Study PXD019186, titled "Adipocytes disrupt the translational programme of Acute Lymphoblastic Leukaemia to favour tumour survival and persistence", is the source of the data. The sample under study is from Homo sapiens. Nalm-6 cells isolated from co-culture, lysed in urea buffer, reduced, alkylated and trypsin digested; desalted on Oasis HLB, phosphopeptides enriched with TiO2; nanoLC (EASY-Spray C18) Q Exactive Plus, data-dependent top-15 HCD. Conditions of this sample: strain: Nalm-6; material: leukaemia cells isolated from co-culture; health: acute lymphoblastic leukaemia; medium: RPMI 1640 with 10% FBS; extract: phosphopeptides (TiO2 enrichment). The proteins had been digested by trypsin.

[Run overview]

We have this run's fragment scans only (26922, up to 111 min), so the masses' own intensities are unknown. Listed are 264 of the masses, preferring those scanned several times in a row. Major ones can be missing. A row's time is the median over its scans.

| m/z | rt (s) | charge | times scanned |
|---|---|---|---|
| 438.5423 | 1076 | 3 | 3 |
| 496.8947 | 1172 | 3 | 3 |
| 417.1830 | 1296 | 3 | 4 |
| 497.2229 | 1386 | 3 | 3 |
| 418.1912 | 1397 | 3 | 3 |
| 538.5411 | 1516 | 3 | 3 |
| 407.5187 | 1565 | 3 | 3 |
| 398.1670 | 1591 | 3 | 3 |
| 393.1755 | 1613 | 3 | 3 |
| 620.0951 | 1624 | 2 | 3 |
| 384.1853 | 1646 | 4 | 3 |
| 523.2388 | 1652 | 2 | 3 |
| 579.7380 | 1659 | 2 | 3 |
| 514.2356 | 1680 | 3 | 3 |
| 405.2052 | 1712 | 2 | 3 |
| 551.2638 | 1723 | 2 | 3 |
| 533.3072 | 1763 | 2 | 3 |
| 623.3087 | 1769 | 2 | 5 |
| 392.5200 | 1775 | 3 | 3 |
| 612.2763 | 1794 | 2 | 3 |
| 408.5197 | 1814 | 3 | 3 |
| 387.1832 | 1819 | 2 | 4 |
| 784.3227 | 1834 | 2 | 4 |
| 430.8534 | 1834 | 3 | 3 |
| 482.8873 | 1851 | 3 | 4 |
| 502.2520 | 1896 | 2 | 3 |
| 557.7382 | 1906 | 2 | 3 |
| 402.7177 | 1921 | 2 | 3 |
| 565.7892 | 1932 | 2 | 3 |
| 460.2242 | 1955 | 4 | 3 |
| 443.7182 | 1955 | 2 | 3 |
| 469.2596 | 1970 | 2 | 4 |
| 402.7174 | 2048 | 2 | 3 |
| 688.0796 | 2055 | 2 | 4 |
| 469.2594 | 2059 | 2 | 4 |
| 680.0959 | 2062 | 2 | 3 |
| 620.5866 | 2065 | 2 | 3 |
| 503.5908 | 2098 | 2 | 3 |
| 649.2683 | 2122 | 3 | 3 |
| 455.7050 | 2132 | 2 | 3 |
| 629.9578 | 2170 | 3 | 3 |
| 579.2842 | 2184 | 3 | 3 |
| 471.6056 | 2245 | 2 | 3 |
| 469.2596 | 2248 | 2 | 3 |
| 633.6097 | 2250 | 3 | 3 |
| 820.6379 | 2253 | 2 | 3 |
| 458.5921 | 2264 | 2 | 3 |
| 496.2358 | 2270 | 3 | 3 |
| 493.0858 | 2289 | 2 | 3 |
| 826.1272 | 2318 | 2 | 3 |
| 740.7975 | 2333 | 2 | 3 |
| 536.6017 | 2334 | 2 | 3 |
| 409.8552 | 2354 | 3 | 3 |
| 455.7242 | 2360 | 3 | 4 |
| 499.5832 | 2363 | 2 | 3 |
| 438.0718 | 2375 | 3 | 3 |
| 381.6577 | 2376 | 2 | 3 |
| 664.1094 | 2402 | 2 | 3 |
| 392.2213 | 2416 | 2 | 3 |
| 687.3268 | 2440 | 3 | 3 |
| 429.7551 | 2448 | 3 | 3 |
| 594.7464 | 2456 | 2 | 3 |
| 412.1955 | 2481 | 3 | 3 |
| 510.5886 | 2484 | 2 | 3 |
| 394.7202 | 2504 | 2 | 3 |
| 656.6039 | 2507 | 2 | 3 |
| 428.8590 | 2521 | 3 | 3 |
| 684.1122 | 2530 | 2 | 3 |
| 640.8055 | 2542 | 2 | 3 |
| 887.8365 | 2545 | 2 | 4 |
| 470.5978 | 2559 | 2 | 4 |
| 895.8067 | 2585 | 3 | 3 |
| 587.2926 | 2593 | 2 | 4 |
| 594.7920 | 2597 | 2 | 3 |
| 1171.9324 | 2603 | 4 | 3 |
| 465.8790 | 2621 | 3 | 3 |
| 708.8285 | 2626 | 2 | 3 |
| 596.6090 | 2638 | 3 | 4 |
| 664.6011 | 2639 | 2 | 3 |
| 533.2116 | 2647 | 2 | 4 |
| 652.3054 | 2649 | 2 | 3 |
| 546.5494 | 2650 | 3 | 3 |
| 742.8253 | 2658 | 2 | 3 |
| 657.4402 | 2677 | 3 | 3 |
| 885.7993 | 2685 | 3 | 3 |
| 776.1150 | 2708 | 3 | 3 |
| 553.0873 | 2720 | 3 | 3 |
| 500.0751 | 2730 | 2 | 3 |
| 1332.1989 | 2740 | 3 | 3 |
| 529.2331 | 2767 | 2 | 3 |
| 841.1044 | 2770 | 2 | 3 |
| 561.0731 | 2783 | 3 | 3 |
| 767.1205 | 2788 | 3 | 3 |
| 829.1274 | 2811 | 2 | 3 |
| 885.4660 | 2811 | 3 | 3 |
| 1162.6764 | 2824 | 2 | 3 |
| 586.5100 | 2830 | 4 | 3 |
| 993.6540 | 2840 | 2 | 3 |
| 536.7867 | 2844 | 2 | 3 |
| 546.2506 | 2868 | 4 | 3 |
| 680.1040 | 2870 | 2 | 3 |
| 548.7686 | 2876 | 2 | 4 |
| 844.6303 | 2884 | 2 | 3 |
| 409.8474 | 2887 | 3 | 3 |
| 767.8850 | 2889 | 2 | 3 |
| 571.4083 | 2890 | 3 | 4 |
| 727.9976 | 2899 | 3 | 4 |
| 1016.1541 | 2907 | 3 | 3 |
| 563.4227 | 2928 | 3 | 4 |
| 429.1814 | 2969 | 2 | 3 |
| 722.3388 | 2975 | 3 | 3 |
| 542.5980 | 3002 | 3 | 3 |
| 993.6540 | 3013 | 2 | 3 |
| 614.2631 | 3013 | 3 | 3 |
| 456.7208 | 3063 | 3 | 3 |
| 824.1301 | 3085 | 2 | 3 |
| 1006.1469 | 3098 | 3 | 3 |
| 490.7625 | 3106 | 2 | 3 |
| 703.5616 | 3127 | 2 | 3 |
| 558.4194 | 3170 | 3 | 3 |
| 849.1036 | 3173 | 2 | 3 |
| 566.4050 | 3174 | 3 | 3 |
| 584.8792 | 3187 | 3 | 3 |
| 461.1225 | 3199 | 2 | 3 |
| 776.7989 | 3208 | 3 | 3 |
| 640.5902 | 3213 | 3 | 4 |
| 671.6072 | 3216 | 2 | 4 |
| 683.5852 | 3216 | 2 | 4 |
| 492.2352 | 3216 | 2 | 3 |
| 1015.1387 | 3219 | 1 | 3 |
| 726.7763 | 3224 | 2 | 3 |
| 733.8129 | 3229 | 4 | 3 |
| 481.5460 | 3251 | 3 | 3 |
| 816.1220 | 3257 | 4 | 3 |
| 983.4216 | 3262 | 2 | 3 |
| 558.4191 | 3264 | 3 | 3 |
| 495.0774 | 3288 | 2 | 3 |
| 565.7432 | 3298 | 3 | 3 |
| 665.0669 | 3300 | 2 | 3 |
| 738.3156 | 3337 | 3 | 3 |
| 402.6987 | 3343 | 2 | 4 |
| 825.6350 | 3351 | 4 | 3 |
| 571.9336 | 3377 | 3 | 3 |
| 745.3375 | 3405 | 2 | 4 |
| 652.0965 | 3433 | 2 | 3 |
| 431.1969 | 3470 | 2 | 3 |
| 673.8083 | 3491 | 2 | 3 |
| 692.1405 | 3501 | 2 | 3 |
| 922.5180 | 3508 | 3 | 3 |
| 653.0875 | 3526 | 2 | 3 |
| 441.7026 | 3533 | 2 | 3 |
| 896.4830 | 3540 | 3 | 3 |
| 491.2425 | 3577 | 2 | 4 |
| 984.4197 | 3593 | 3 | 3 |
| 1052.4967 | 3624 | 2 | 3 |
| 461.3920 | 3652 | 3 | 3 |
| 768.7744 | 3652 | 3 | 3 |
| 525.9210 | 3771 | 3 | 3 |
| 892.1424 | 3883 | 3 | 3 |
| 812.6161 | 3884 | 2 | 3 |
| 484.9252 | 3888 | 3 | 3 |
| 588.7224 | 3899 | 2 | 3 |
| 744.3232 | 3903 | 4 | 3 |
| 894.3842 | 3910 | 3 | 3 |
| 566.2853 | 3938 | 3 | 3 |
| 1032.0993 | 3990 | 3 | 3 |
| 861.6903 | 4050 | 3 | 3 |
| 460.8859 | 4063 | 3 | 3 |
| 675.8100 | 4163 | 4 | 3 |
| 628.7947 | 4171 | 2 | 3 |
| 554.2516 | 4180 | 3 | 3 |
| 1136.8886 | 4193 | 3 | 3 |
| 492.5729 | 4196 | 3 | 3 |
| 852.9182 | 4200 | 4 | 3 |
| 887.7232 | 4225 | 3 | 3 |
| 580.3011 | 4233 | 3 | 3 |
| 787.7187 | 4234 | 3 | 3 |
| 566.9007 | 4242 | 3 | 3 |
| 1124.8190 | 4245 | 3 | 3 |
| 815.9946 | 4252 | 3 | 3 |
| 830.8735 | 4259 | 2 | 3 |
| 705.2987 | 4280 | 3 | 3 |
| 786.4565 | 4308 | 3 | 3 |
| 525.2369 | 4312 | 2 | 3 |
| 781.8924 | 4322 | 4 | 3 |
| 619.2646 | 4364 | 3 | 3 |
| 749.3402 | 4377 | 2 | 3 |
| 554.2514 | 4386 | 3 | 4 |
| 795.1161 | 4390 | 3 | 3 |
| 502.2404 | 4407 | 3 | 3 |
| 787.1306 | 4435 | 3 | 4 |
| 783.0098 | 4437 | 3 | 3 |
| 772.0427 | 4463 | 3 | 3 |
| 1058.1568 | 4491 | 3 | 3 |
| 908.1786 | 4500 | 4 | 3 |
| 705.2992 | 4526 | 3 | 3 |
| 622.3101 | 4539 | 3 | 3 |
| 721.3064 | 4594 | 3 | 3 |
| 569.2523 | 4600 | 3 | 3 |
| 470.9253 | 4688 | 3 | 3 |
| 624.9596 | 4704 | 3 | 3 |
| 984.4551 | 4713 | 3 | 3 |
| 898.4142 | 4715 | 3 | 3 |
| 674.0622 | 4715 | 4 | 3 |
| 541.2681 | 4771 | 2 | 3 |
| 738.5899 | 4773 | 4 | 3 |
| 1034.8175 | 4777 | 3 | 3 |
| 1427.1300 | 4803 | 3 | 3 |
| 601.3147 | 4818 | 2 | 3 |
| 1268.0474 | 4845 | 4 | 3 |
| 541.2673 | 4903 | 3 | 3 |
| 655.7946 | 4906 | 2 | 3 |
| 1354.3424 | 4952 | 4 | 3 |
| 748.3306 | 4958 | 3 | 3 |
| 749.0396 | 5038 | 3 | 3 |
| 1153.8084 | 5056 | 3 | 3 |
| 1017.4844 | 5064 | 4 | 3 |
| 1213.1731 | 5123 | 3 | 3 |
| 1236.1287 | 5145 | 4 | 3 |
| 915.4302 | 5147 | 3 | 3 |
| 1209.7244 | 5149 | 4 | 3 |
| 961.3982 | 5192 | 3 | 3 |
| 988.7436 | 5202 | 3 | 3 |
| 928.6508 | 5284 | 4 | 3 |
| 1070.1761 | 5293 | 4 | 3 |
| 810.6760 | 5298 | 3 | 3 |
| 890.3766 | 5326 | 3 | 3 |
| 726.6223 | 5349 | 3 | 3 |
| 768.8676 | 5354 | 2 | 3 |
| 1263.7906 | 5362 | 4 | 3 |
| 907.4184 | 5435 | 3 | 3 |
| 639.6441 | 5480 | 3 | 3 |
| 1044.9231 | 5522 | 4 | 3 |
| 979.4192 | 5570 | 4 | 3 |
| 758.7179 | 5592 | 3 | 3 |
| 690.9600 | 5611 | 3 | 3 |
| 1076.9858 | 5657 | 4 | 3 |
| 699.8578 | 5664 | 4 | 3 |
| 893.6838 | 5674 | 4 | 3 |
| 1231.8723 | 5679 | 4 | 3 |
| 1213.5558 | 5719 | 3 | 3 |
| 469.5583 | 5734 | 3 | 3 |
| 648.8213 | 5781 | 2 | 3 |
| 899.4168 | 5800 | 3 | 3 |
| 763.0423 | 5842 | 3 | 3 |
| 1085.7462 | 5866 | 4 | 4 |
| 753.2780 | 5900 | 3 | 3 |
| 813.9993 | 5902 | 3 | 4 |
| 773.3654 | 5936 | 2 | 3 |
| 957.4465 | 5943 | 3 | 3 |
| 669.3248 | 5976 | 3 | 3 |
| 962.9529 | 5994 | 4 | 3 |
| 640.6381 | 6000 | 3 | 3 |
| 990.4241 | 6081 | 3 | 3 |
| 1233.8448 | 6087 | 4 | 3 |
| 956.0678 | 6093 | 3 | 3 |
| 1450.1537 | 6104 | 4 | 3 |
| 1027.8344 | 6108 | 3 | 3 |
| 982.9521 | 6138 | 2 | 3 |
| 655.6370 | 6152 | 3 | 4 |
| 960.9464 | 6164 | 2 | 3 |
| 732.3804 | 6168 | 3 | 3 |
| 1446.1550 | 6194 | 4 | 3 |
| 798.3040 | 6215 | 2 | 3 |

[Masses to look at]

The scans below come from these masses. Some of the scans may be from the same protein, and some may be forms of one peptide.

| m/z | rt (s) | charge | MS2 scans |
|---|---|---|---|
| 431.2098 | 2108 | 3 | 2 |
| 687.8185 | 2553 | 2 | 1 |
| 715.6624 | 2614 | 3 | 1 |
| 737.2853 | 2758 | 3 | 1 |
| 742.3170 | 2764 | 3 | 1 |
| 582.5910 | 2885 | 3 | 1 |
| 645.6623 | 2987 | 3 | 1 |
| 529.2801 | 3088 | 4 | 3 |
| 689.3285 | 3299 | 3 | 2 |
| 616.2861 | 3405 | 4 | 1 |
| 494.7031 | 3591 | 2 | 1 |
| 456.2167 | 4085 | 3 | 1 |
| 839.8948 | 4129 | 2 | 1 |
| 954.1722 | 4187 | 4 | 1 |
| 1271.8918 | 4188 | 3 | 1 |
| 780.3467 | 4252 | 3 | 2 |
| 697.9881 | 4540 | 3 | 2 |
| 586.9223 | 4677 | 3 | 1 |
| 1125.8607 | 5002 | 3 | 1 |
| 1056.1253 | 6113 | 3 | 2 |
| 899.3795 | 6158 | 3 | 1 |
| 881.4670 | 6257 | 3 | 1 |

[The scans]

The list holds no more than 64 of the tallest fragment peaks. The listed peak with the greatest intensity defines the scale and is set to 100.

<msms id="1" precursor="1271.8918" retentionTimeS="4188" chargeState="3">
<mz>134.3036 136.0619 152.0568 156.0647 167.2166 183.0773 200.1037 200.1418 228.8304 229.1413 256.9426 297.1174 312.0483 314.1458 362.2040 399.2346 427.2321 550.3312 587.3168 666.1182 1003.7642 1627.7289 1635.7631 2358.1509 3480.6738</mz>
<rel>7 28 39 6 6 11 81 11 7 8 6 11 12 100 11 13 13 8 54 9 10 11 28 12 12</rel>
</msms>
Putative peptide: AQNLPDSSPTQNYISMHSSQNVQTQESSS[Phospho]PQSQK (0.30); alternatively AQNLPDSSPTQNYISMHSSQNVQTQES[Phospho]SSPQSQK (0.10); alternatively AQNLPDSSPTQNYISMHSSQNVQTQESS[Phospho]SPQSQK (0.05)
The fragments leave the site open.
From: Glutamine and serine-rich protein 1 (QSER1, Q2KHR3), if the peptide is right
Ions assigned, taking the likeliest candidate: 362.2040 y3 | 587.3168 y5 | 200.1037 b2 | 314.1458 b3 | 427.2321 b4 | 183.0773 b2-NH3 | 297.1174 b3-NH3 | 399.2346 a4

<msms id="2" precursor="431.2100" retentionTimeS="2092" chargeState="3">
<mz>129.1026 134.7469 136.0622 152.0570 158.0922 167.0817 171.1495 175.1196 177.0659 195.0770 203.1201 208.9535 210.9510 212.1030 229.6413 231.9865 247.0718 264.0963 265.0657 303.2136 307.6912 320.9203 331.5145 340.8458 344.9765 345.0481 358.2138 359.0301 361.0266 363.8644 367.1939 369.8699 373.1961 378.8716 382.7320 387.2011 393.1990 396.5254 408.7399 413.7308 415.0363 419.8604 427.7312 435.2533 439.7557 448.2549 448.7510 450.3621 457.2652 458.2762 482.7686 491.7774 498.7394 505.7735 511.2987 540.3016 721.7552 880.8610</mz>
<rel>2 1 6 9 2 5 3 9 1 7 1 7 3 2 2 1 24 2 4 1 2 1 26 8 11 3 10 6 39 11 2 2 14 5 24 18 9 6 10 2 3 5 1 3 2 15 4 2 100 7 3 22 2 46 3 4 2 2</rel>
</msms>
Putative peptide: NPS[Phospho]PTTRPVSR (0.99)
From: Cip1-interacting zinc finger protein (CIZ1, Q9ULV3)
Ions assigned: 175.1196 y1 | 458.2762 y4 | 229.6413 y4 2+ | 307.6912 y5 2+ | 358.2138 y6 2+ | 408.7399 y7 2+ | 457.2652 y8 2+ | 393.1990 y10 3+ | 212.1030 b2 | 158.0922 y1-NH3 | 448.2549 y8-H2O 2+ | 448.7510 y8-NH3 2+ | 491.7774 y9-H3PO4 2+ | 540.3016 y10-H3PO4 2+ | 195.0770 b2-NH3

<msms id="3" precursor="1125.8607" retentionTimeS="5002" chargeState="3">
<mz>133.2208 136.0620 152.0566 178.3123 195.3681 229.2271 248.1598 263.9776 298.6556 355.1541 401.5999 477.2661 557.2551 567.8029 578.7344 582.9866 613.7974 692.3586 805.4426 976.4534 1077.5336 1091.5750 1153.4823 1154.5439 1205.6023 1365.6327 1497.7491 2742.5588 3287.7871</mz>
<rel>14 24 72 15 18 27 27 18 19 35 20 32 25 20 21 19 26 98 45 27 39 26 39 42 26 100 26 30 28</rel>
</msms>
Putative peptide: S[Phospho]PDKTESSLQVITVTSEQC[Carbamidomethyl]NTNALTNTQTK (0.45); alternatively SPDKTESS[Phospho]LQVITVTSEQC[Carbamidomethyl]NTNALTNTQTK (0.15); alternatively SPDKTES[Phospho]SLQVITVTSEQC[Carbamidomethyl]NTNALTNTQTK (0.15); alternatively SPDKT[Phospho]ESSLQVITVTSEQC[Carbamidomethyl]NTNALTNTQTK (0.10)
The fragments leave the site open.
From: Zinc finger protein 292 (ZNF292, O60281)
Ions assigned, taking the likeliest candidate: 248.1598 y2 | 477.2661 y4 | 692.3586 y6 | 805.4426 y7 | 1091.5750 y10 | 1205.6023 y11 | 1153.4823 b10 | 1365.6327 b12

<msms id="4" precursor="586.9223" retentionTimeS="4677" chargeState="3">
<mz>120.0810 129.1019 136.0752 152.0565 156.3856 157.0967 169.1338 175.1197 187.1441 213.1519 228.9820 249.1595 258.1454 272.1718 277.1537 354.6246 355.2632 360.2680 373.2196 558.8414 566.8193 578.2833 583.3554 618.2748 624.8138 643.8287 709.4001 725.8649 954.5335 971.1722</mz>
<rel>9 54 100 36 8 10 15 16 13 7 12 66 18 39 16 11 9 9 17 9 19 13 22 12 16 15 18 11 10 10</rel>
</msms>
Putative peptide: IYLES[Phospho]EHGS[Phospho]PLTPR (0.90)
From: BCL11 transcription factor A (BCL11A, Q9H165)
Ions assigned: 175.1197 y1 | 272.1718 y2 | 373.2196 y3 | 583.3554 y5 | 277.1537 b2 | 709.4001 y7-H3PO4 | 249.1595 a2 | 136.0752 imm Y

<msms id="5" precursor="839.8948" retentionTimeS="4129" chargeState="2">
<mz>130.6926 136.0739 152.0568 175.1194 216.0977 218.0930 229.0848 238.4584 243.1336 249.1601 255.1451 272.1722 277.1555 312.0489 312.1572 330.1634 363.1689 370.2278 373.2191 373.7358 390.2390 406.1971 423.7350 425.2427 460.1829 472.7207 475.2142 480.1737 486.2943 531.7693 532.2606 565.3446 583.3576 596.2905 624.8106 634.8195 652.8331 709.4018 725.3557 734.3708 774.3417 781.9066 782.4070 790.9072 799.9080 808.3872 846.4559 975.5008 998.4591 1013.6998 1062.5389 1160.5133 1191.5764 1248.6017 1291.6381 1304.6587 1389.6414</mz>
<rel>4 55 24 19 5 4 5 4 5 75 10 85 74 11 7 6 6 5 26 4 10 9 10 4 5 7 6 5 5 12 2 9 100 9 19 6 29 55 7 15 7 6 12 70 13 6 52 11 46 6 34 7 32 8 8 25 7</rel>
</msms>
Compared with scan 4, this peptide measures about 79.97 Da lighter. The peaks in common include scan 4's b2, y1, y2, y3 and y5.
Putative peptide: IYLESEHGS[Phospho]PLTPR (0.99)
From: BCL11 transcription factor A (BCL11A, Q9H165)
Ions assigned: 175.1194 y1 | 272.1722 y2 | 373.2191 y3 | 583.3576 y5 | 472.7207 y8 2+ | 1160.5133 y10 | 277.1555 b2 | 390.2390 b3 | 255.1451 y2-NH3 | 565.3446 y5-H2O | 709.4018 y7-H3PO4 | 846.4559 y8-H3PO4 | 423.7350 y8-H3PO4 2+ | 975.5008 y9-H3PO4 | 1062.5389 y10-H3PO4 | 531.7693 y10-H3PO4 2+ | 1191.5764 y11-H3PO4 | 596.2905 y11-H3PO4 2+ | 1304.6587 y12-H3PO4 | 652.8331 y12-H3PO4 2+ | 734.3708 y13-H3PO4 2+ | 774.3417 y13-H2O 2+ | 998.4591 b9-H3PO4 | 249.1601 a2 | 790.9072 prec-H3PO4 2+ | 243.1336 int LE | 406.1971 int YLE | 136.0739 imm Y

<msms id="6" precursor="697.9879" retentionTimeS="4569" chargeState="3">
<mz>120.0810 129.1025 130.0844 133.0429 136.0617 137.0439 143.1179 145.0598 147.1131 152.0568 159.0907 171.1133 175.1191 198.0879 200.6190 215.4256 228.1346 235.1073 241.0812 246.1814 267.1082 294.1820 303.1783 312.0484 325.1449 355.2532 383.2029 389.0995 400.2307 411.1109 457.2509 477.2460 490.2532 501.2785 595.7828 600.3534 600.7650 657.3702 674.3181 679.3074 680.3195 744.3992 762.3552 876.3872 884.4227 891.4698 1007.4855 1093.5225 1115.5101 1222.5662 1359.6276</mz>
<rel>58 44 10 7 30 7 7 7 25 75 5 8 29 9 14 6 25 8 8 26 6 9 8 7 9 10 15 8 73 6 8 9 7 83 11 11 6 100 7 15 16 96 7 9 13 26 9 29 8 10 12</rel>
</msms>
Putative peptide: GGLNT[Phospho]PLHESDFSGVTPQR (0.99)
From: Cell division cycle 5-like protein (CDC5L, Q99459)
Ions assigned: 175.1191 y1 | 303.1783 y2 | 400.2307 y3 | 200.6190 y3 2+ | 501.2785 y4 | 657.3702 y6 | 744.3992 y7 | 891.4698 y8 | 1093.5225 y10 | 1222.5662 y11 | 1359.6276 y12 | 680.3195 y12 2+ | 228.1346 b3 | 383.2029 y3-NH3 | 143.1179 int GL-CO | 145.0598 int SG | 171.1133 int GL | 235.1073 int FS | 267.1082 int HE | 477.2460 int PLHE | 679.3074 int PLHESD | 120.0810 imm F

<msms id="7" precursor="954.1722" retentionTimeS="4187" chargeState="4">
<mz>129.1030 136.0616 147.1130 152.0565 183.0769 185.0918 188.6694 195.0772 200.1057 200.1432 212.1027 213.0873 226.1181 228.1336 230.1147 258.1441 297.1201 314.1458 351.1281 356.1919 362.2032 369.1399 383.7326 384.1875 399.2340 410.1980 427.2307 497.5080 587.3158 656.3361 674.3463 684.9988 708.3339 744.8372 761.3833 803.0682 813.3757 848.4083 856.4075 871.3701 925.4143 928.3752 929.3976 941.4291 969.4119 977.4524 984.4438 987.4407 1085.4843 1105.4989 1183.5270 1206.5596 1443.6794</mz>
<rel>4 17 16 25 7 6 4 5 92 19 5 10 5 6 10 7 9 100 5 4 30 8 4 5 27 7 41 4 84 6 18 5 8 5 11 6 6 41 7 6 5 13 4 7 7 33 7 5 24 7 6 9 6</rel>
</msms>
Putative peptide: AQNLPDSSPTQNYIS[Phospho]MHSSQNVQTQESSSPQSQK (0.25); alternatively AQNLPDSSPT[Phospho]QNYISMHSSQNVQTQESSSPQSQK (0.15); alternatively AQNLPDSSPTQNYISMHS[Phospho]SQNVQTQESSSPQSQK (0.15); alternatively AQNLPDSSPTQNYISMHSS[Phospho]QNVQTQESSSPQSQK (0.10)
The fragments leave the site open.
From: Glutamine and serine-rich protein 1 (QSER1, Q2KHR3), if the peptide is right
Ions assigned, taking the likeliest candidate: 147.1130 y1 | 362.2032 y3 | 587.3158 y5 | 674.3463 y6 | 761.3833 y7 | 848.4083 y8 | 977.4524 y9 | 1105.4989 y10 | 1206.5596 y11 | 200.1057 b2 | 314.1458 b3 | 427.2307 b4 | 813.3757 b8 | 129.1030 y1-H2O | 258.1441 y2-NH3 | 656.3361 y6-H2O | 183.0769 b2-NH3 | 297.1201 b3-NH3 | 410.1980 b4-NH3 | 708.3339 b7-H2O | 399.2340 a4 | 185.0918 int SP | 212.1027 int TQ-H2O | 213.0873 int PD | 226.1181 int PQ | 228.1336 int NL | 230.1147 int TQ | 356.1919 int QNL

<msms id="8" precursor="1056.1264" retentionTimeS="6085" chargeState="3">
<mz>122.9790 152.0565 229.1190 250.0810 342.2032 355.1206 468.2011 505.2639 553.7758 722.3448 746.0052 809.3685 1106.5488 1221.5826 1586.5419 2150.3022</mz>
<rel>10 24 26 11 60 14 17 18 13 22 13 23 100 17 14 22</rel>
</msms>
Putative peptide: DLIYINDEDPS[Phospho]SSIESSDPSLSSSATSNR (0.25); alternatively DLIYINDEDPSSS[Phospho]IESSDPSLSSSATSNR (0.20); alternatively DLIYINDEDPSS[Phospho]SIESSDPSLSSSATSNR (0.20); alternatively DLIYINDEDPSSSIES[Phospho]SDPSLSSSATSNR (0.15)
The fragments leave the site open.
From: ETS-related transcription factor Elf-1 (ELF1, P32519), if the peptide is right
Ions assigned, taking the likeliest candidate: 722.3448 y7 | 809.3685 y8 | 1106.5488 y11 | 553.7758 y11 2+ | 1221.5826 y12 | 229.1190 b2 | 342.2032 b3 | 505.2639 b4

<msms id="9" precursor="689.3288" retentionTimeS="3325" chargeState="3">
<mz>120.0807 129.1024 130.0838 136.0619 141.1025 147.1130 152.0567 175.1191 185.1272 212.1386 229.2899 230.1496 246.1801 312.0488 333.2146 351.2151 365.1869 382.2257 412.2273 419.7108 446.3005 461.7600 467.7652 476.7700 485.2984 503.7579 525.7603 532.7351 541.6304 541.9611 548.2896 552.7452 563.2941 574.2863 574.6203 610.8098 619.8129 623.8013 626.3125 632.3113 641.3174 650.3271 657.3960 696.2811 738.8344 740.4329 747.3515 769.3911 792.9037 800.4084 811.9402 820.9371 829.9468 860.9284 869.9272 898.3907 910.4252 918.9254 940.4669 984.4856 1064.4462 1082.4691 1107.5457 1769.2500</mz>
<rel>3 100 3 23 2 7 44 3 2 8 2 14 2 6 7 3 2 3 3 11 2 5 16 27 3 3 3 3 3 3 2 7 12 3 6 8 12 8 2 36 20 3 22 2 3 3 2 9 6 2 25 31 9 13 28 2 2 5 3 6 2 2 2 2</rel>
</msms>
Putative peptide: TKPPRPDS[Phospho]PATT[Phospho]PNISVK (0.80)
From: ETS-related transcription factor Elf-1 (ELF1, P32519), if the peptide is right
Ions assigned: 147.1130 y1 | 246.1801 y2 | 333.2146 y3 | 446.3005 y4 | 657.3960 y6 | 419.7108 y7 2+ | 1107.5457 y10 | 918.9254 y16 2+ | 230.1496 b2 | 129.1024 y1-H2O | 130.0838 y1-NH3 | 740.4329 y7-H3PO4 | 869.9272 y16-H3PO4 2+ | 212.1386 b2-H2O | 696.2811 b12-H2O 2+

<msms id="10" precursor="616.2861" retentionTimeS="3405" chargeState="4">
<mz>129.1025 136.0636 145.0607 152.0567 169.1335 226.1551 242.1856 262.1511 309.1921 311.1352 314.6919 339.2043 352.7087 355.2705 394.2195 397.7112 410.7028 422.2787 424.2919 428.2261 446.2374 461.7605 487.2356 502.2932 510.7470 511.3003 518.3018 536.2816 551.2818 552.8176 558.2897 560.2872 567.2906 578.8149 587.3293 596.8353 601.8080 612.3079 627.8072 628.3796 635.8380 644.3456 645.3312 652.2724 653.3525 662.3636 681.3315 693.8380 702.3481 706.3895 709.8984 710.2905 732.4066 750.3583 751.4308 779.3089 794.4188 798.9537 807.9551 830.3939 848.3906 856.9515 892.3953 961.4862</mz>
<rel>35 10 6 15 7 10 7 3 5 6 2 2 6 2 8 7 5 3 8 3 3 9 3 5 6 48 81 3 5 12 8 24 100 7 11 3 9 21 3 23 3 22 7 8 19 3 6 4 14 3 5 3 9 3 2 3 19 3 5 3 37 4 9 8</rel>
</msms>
Putative peptide: SGTT[Phospho]PKPVINST[Phospho]PGRT[Phospho]PLRDK (0.65); alternatively SGT[Phospho]TPKPVINST[Phospho]PGRT[Phospho]PLRDK (0.15)
The fragments leave the site open.
From: Cell division cycle 5-like protein (CDC5L, Q99459), if the peptide is right
Ions assigned, taking the likeliest candidate: 628.3796 y5 | 314.6919 y5 2+ | 560.2872 y9 2+ | 145.0607 b2 | 652.2724 b6 | 848.3906 b8 | 961.4862 b9 | 129.1025 y1-H2O | 511.3003 y9-H3PO4 2+ | 551.2818 y9-H2O 2+ | 601.8080 y10-H3PO4 2+ | 702.3481 y12-H3PO4 2+ | 856.9515 y15-H3PO4 2+ | 422.2787 int PKPV

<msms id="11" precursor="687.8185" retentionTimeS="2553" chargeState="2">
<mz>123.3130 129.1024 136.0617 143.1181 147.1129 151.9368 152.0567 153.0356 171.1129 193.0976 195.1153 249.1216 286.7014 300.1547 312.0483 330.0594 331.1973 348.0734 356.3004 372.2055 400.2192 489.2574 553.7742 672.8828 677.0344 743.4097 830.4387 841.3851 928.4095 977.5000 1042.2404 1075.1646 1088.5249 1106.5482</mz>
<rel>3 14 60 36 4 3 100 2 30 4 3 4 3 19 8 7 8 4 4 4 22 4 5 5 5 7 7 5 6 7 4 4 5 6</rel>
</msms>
Putative peptide: AVEFSSGAKS[Phospho]PSK (0.95)
From: Adenomatous polyposis coli protein (APC, P25054)
Ions assigned: 147.1129 y1 | 331.1973 y3 | 841.3851 y8 | 928.4095 y9 | 171.1129 b2 | 300.1547 b3 | 129.1024 y1-H2O | 400.2192 y4-H3PO4 | 743.4097 y8-H3PO4 | 372.2055 y8-H3PO4 2+ | 830.4387 y9-H3PO4 | 977.5000 y10-H3PO4 | 489.2574 y10-H3PO4 2+ | 1106.5482 y11-H3PO4 | 553.7742 y11-H3PO4 2+ | 143.1181 a2

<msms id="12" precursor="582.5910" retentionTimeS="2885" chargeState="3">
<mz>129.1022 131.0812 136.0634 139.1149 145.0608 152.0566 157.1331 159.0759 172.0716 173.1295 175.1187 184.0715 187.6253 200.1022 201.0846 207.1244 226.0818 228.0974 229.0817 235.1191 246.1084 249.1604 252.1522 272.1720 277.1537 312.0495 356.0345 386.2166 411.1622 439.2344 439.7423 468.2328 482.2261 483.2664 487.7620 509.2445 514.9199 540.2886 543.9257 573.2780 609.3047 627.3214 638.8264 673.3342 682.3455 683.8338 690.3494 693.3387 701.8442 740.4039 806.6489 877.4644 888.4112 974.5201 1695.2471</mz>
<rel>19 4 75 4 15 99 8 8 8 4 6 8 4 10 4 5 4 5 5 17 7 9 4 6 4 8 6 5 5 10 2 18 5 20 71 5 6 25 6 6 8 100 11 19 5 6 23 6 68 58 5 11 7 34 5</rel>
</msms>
Putative peptide: SGTGS[Phospho]GGSTPHISGPGPGR (0.95)
From: BCL11 transcription factor A (BCL11A, Q9H165)
Ions assigned: 175.1187 y1 | 386.2166 y4 | 483.2664 y5 | 540.2886 y6 | 627.3214 y7 | 740.4039 y8 | 877.4644 y9 | 439.2344 y9 2+ | 974.5201 y10 | 487.7620 y10 2+ | 638.8264 y14 2+ | 145.0608 b2 | 246.1084 b3 | 609.3047 y7-H2O | 673.3342 y15-H3PO4 2+ | 701.8442 y16-H3PO4 2+ | 228.0974 b3-H2O | 131.0812 int GT-CO | 159.0759 int GT | 207.1244 int PH-CO | 235.1191 int PH

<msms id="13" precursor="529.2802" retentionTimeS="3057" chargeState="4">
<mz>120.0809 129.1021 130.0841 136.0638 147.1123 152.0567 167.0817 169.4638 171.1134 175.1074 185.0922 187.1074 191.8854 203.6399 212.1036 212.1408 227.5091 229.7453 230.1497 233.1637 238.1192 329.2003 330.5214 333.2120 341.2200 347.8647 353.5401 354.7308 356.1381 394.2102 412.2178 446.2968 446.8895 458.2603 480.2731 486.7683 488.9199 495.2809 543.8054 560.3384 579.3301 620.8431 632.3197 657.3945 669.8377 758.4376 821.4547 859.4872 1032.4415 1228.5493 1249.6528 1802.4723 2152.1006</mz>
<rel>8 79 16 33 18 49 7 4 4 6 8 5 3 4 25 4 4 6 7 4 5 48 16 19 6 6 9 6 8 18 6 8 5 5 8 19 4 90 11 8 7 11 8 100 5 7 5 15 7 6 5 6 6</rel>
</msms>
Putative peptide: KTKPPRPDS[Phospho]PATTPNISVK (0.99)
From: ETS-related transcription factor Elf-1 (ELF1, P32519)
Ions assigned: 147.1123 y1 | 333.2120 y3 | 446.2968 y4 | 560.3384 y5 | 657.3945 y6 | 329.2003 y6 2+ | 758.4376 y7 | 859.4872 y8 | 230.1497 b2 | 354.7308 b6 2+ | 129.1021 y1-H2O | 130.0841 y1-NH3 | 212.1408 b2-H2O | 341.2200 b3-NH3 | 171.1134 b3-NH3 2+ | 495.2809 b9-H3PO4 2+ | 543.8054 b10-H3PO4 2+ | 579.3301 b11-H3PO4 2+ | 669.8377 b12-H2O 2+ | 187.1074 int SV | 212.1036 int PN | 412.2178 int PNIS

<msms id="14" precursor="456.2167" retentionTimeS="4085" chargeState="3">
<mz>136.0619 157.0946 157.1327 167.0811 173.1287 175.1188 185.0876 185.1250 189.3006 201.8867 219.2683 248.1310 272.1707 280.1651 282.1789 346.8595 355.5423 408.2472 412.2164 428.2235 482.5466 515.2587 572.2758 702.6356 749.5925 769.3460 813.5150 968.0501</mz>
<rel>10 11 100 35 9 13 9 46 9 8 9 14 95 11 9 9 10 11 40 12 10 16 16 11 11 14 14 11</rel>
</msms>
Putative peptide: ALPSLNTGSSS[Phospho]PR (0.75); alternatively ALPSLNTGSS[Phospho]SPR (0.15); alternatively ALPSLNTGS[Phospho]SSPR (0.05)
The fragments leave the site open.
From: TRAF-type zinc finger domain-containing protein 1 (TRAFD1, O14545)
Ions assigned, taking the likeliest candidate: 175.1188 y1 | 272.1707 y2 | 185.1250 b2 | 282.1789 b3 | 428.2235 y4-H3PO4 | 515.2587 y5-H3PO4 | 572.2758 y6-H3PO4 | 157.1327 a2 | 412.2164 int PSLN

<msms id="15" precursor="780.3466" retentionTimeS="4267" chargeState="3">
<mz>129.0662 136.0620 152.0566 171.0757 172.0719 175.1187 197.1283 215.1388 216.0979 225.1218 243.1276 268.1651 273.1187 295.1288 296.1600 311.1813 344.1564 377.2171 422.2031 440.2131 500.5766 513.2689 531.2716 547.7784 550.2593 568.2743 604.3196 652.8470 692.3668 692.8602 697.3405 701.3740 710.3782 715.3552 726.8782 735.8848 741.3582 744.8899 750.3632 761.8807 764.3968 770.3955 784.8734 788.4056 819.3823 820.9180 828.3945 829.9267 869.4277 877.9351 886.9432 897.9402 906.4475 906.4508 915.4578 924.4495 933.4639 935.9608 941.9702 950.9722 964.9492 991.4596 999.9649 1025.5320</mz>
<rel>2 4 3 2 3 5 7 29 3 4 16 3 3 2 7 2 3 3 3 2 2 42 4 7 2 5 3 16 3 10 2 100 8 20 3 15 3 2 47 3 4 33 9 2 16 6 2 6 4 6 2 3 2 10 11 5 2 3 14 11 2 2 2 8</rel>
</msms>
Putative peptide: ELAGNTSS[Phospho]PPLS[Phospho]PGRPSPMQR (0.85); alternatively ELAGNT[Phospho]SSPPLS[Phospho]PGRPSPMQR (0.10); alternatively ELAGNTS[Phospho]SPPLS[Phospho]PGRPSPMQR (0.05)
The fragments leave the site open.
From: BCL11 transcription factor A (BCL11A, Q9H165)
Ions assigned, taking the likeliest candidate: 175.1187 y1 | 531.2716 y4 | 715.3552 y6 | 1025.5320 y9 | 513.2689 y9 2+ | 750.3632 y13 2+ | 697.3405 y6-H2O | 547.7784 y10-H3PO4 2+ | 604.3196 y11-H3PO4 2+ | 652.8470 y12-H3PO4 2+ | 701.3740 y13-H3PO4 2+ | 741.3582 y13-H2O 2+ | 784.8734 y14-H3PO4 2+ | 828.3945 y15-H3PO4 2+ | 999.9649 y19-H3PO4 2+ | 225.1218 b2-H2O | 296.1600 b3-H2O | 568.2743 b6-H2O | 215.1388 a2 | 129.0662 int AG | 172.0719 int GN | 216.0979 int NT | 273.1187 int GNT | 311.1813 int PGR | 344.1564 int AGNT

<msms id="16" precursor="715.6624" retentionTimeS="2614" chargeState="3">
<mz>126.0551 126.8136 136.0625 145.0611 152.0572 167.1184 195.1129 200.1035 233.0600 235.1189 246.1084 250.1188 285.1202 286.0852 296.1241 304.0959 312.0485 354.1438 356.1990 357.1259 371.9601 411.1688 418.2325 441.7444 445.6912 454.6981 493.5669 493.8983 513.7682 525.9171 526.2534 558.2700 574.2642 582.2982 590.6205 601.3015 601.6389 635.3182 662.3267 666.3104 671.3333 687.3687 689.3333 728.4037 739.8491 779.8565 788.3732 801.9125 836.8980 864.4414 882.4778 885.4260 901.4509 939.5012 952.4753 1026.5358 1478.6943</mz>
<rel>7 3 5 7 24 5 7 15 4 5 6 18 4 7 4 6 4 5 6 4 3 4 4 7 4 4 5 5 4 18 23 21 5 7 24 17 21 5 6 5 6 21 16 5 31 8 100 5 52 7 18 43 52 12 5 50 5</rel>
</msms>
Putative peptide: SGTGSGGST[Phospho]PHISGPGPGRPSSK (0.40); alternatively SGTGS[Phospho]GGSTPHISGPGPGRPSSK (0.35); alternatively SGTGSGGS[Phospho]TPHISGPGPGRPSSK (0.15)
The fragments leave the site open.
From: BCL11 transcription factor A (BCL11A, Q9H165)
Ions assigned, taking the likeliest candidate: 418.2325 y4 | 728.4037 y7 | 882.4778 y9 | 441.7444 y9 2+ | 939.5012 y10 | 1026.5358 y11 | 513.7682 y11 2+ | 687.3687 y14 2+ | 145.0611 b2 | 246.1084 b3 | 901.4509 y20-H3PO4 2+ | 285.1202 b4-H2O | 454.6981 b11-H3PO4 2+ | 582.2982 int PGRPSS

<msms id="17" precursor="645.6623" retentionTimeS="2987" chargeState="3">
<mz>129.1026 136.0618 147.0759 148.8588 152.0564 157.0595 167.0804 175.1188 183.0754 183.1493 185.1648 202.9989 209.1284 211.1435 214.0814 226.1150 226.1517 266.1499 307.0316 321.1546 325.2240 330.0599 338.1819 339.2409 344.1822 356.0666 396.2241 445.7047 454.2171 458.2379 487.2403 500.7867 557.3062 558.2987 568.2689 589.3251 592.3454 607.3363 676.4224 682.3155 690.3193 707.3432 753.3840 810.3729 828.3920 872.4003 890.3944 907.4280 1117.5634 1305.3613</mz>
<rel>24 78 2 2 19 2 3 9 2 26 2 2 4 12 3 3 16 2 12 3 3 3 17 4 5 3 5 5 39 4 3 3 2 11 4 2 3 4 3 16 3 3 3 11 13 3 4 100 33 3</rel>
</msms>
Putative peptide: KPTS[Phospho]PVKPIPQNTEYR (0.80); alternatively KPT[Phospho]SPVKPIPQNTEYR (0.20)
The fragments leave the site open.
From: Adenomatous polyposis coli protein (APC, P25054)
Ions assigned, taking the likeliest candidate: 175.1188 y1 | 338.1819 y2 | 568.2689 y4 | 682.3155 y5 | 810.3729 y6 | 907.4280 y7 | 454.2171 y7 2+ | 1117.5634 y9 | 226.1517 b2 | 690.3193 b6 | 458.2379 b8 2+ | 321.1546 y2-NH3 | 890.3944 y7-NH3 | 445.7047 y7-NH3 2+ | 209.1284 b2-NH3 | 396.2241 b4-H3PO4 | 592.3454 b6-H3PO4 | 183.1493 int PI-CO | 211.1435 int PI | 325.2240 int PVK | 339.2409 int KPI

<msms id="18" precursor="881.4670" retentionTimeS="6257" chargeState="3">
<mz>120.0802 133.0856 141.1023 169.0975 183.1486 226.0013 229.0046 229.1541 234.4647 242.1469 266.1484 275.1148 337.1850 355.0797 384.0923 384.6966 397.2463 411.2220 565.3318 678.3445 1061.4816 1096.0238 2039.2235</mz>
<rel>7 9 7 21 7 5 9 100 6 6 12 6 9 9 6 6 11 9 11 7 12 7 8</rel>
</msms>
Putative peptide: KPS[Phospho]PAQAAETPALELPLPSVPAPAPL (0.25); alternatively KPSPAQAAET[Phospho]PALELPLPSVPAPAPL (0.20); alternatively KPSPAQAAETPALELPLPS[Phospho]VPAPAPL (0.10)
The fragments leave the site open.
From: Negative elongation factor B (NELFB, Q8WX92), if the peptide is right
Ions assigned, taking the likeliest candidate: 229.1541 y2 | 397.2463 y4 | 565.3318 y6 | 1061.4816 b10 | 141.1023 int PA-CO | 169.0975 int PA | 266.1484 int PAP | 337.1850 int PAPA | 411.2220 int PALE

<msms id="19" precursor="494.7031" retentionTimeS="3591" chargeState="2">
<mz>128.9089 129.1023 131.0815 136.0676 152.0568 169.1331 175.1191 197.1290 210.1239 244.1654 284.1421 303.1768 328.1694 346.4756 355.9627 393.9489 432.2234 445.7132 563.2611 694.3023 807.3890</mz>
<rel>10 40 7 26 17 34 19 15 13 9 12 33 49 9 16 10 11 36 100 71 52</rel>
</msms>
Putative peptide: T[Phospho]LMMEQR (0.99)
From: Solute carrier family 12 member 6 (SLC12A6, Q9UHW9) (or a close relative)
Ions assigned: 175.1191 y1 | 303.1768 y2 | 432.2234 y3 | 563.2611 y4 | 694.3023 y5 | 807.3890 y6 | 197.1290 b2-H3PO4 | 328.1694 b3-H3PO4 | 445.7132 prec-H3PO4 2+

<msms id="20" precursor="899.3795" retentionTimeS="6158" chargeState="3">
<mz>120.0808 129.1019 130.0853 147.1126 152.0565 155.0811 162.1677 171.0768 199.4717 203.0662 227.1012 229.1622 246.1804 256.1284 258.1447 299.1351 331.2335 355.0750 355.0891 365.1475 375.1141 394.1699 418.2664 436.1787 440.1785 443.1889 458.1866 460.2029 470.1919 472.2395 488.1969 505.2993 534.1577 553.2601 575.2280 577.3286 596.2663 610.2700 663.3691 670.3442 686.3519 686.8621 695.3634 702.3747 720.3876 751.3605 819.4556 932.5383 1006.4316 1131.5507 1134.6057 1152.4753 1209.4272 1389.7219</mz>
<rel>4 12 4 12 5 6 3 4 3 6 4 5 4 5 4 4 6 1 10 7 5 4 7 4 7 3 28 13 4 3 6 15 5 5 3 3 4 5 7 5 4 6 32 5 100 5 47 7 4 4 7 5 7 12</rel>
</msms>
Putative peptide: SDDGLSTAS[Phospho]S[Phospho]PEPGTSDLVGSASSALK (0.45); alternatively SDDGLST[Phospho]ASS[Phospho]PEPGTSDLVGSASSALK (0.35); alternatively SDDGLST[Phospho]AS[Phospho]SPEPGTSDLVGSASSALK (0.10); alternatively SDDGLS[Phospho]TASS[Phospho]PEPGTSDLVGSASSALK (0.05)
The fragments leave the site open.
From: BCL11 transcription factor A (BCL11A, Q9H165)
Ions assigned, taking the likeliest candidate: 147.1126 y1 | 331.2335 y3 | 418.2664 y4 | 505.2993 y5 | 663.3691 y7 | 720.3876 y8 | 819.4556 y9 | 932.5383 y10 | 1134.6057 y12 | 1389.7219 y15 | 695.3634 y15 2+ | 203.0662 b2 | 375.1141 b4 | 488.1969 b5 | 575.2280 b6 | 129.1019 y1-H2O | 130.0853 y1-NH3 | 702.3747 y8-H2O | 686.3519 y15-H2O 2+ | 470.1919 b5-H2O | 1209.4272 b12-H3PO4 | 460.2029 a5 | 155.0811 int PG | 227.1012 int PE | 256.1284 int PGT | 258.1447 int GLS | 458.1866 int PGTSD

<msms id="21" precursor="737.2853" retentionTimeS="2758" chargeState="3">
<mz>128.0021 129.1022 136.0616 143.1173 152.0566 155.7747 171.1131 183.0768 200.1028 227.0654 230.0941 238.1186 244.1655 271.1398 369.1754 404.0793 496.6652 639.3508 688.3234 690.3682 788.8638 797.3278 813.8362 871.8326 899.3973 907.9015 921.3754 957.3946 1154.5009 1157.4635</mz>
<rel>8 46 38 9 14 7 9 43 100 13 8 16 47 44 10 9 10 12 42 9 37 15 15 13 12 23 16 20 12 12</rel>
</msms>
Putative peptide: AQAVS[Phospho]EEEEEEEGKSSS[Phospho]PK (0.35); alternatively AQAVSEEEEEEEGKS[Phospho]SS[Phospho]PK (0.20); alternatively AQAVSEEEEEEEGKSS[Phospho]S[Phospho]PK (0.15); alternatively AQAVS[Phospho]EEEEEEEGKS[Phospho]SSPK (0.10)
The fragments leave the site open.
From: ATP-dependent RNA helicase DDX24 (DDX24, Q9GZR7), if the peptide is right
Ions assigned, taking the likeliest candidate: 244.1655 y2 | 1157.4635 y10 | 200.1028 b2 | 271.1398 b3 | 129.1022 y1-H2O | 871.8326 y15-H3PO4 2+ | 921.3754 y16-H3PO4 2+ | 183.0768 b2-NH3 | 143.1173 int AV-CO | 171.1131 int AV

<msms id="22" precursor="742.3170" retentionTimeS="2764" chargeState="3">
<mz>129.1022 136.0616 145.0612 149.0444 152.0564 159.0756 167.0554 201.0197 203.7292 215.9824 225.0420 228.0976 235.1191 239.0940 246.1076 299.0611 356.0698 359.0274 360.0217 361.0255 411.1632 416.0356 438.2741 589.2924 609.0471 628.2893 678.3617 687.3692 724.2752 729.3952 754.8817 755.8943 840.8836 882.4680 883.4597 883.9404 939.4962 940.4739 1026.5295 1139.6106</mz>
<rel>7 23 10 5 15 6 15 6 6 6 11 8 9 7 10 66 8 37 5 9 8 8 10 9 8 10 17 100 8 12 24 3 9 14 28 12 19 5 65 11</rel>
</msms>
Putative peptide: SGTGSGGS[Phospho]T[Phospho]PHISGPGPGRPSSK (0.35); alternatively SGTGS[Phospho]GGST[Phospho]PHISGPGPGRPSSK (0.25); alternatively SGTGS[Phospho]GGS[Phospho]TPHISGPGPGRPSSK (0.15)
The fragments leave the site open.
From: BCL11 transcription factor A (BCL11A, Q9H165), if the peptide is right
Ions assigned, taking the likeliest candidate: 882.4680 y9 | 939.4962 y10 | 1026.5295 y11 | 1139.6106 y12 | 687.3692 y14 2+ | 145.0612 b2 | 246.1076 b3 | 129.1022 y1-H2O | 678.3617 y14-H2O 2+ | 840.8836 y17-H3PO4 2+ | 228.0976 b3-H2O | 159.0756 int GT | 235.1191 int PH

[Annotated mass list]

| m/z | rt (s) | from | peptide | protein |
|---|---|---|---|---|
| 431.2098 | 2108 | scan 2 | NPS[Phospho]PTTRPVSR | CIZ1 |
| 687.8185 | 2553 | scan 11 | AVEFSSGAKS[Phospho]PSK | APC |
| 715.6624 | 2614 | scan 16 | SGTGSGGST[Phospho]PHISGPGPGRPSSK (site uncertain) | BCL11A |
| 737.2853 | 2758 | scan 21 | AQAVS[Phospho]EEEEEEEGKSSS[Phospho]PK (only a guess) | DDX24, if the peptide is right |
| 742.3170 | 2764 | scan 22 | SGTGSGGS[Phospho]T[Phospho]PHISGPGPGRPSSK (only a guess) | BCL11A, if the peptide is right |
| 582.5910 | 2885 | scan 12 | SGTGS[Phospho]GGSTPHISGPGPGR | BCL11A |
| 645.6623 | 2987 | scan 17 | KPTS[Phospho]PVKPIPQNTEYR (site uncertain) | APC |
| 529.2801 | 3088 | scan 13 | KTKPPRPDS[Phospho]PATTPNISVK | ELF1 |
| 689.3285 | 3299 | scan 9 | TKPPRPDS[Phospho]PATT[Phospho]PNISVK (uncertain) | ELF1, if the peptide is right |
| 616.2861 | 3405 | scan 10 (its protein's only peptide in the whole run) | SGTT[Phospho]PKPVINST[Phospho]PGRT[Phospho]PLRDK (uncertain) | CDC5L, if the peptide is right (rests on one peptide) |
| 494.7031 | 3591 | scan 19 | T[Phospho]LMMEQR | SLC12A6 (or a close relative) |
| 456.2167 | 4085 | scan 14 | ALPSLNTGSSS[Phospho]PR (site uncertain) | TRAFD1 |
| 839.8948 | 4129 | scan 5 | IYLESEHGS[Phospho]PLTPR | BCL11A |
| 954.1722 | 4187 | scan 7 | AQNLPDSSPTQNYIS[Phospho]MHSSQNVQTQESSSPQSQK (only a guess) | QSER1, if the peptide is right |
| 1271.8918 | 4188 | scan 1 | AQNLPDSSPTQNYISMHSSQNVQTQESSS[Phospho]PQSQK (only a guess) | QSER1, if the peptide is right |
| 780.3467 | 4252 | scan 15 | ELAGNTSS[Phospho]PPLS[Phospho]PGRPSPMQR (site uncertain) | BCL11A |
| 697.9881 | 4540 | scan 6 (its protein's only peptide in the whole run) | GGLNT[Phospho]PLHESDFSGVTPQR | CDC5L (rests on one peptide) |
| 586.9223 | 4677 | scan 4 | IYLES[Phospho]EHGS[Phospho]PLTPR | BCL11A |
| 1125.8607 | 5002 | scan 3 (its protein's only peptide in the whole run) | S[Phospho]PDKTESSLQVITVTSEQC[Carbamidomethyl]NTNALTNTQTK (site uncertain) | ZNF292 (rests on one peptide) |
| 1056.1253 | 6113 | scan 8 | DLIYINDEDPS[Phospho]SSIESSDPSLSSSATSNR (only a guess) | ELF1, if the peptide is right |
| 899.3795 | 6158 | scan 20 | SDDGLSTAS[Phospho]S[Phospho]PEPGTSDLVGSASSALK (site uncertain) | BCL11A |
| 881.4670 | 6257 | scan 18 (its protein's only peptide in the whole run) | KPS[Phospho]PAQAAETPALELPLPSVPAPAPL (only a guess) | NELFB, if the peptide is right (rests on one peptide) |

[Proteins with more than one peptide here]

- Scans 4, 5, 12, 15, 16 and 20: 5 peptides of BCL11 transcription factor A (BCL11A, Q9H165). These scans cover residues 197-210, 321-341, 438-464 and 714-736 of its 835 residues. Scan 22 may belong here too.
- Scans 11 and 17: 2 peptides of Adenomatous polyposis coli protein (APC, P25054). These scans cover residues 1351-1363 and 1771-1786 of its 2843 residues.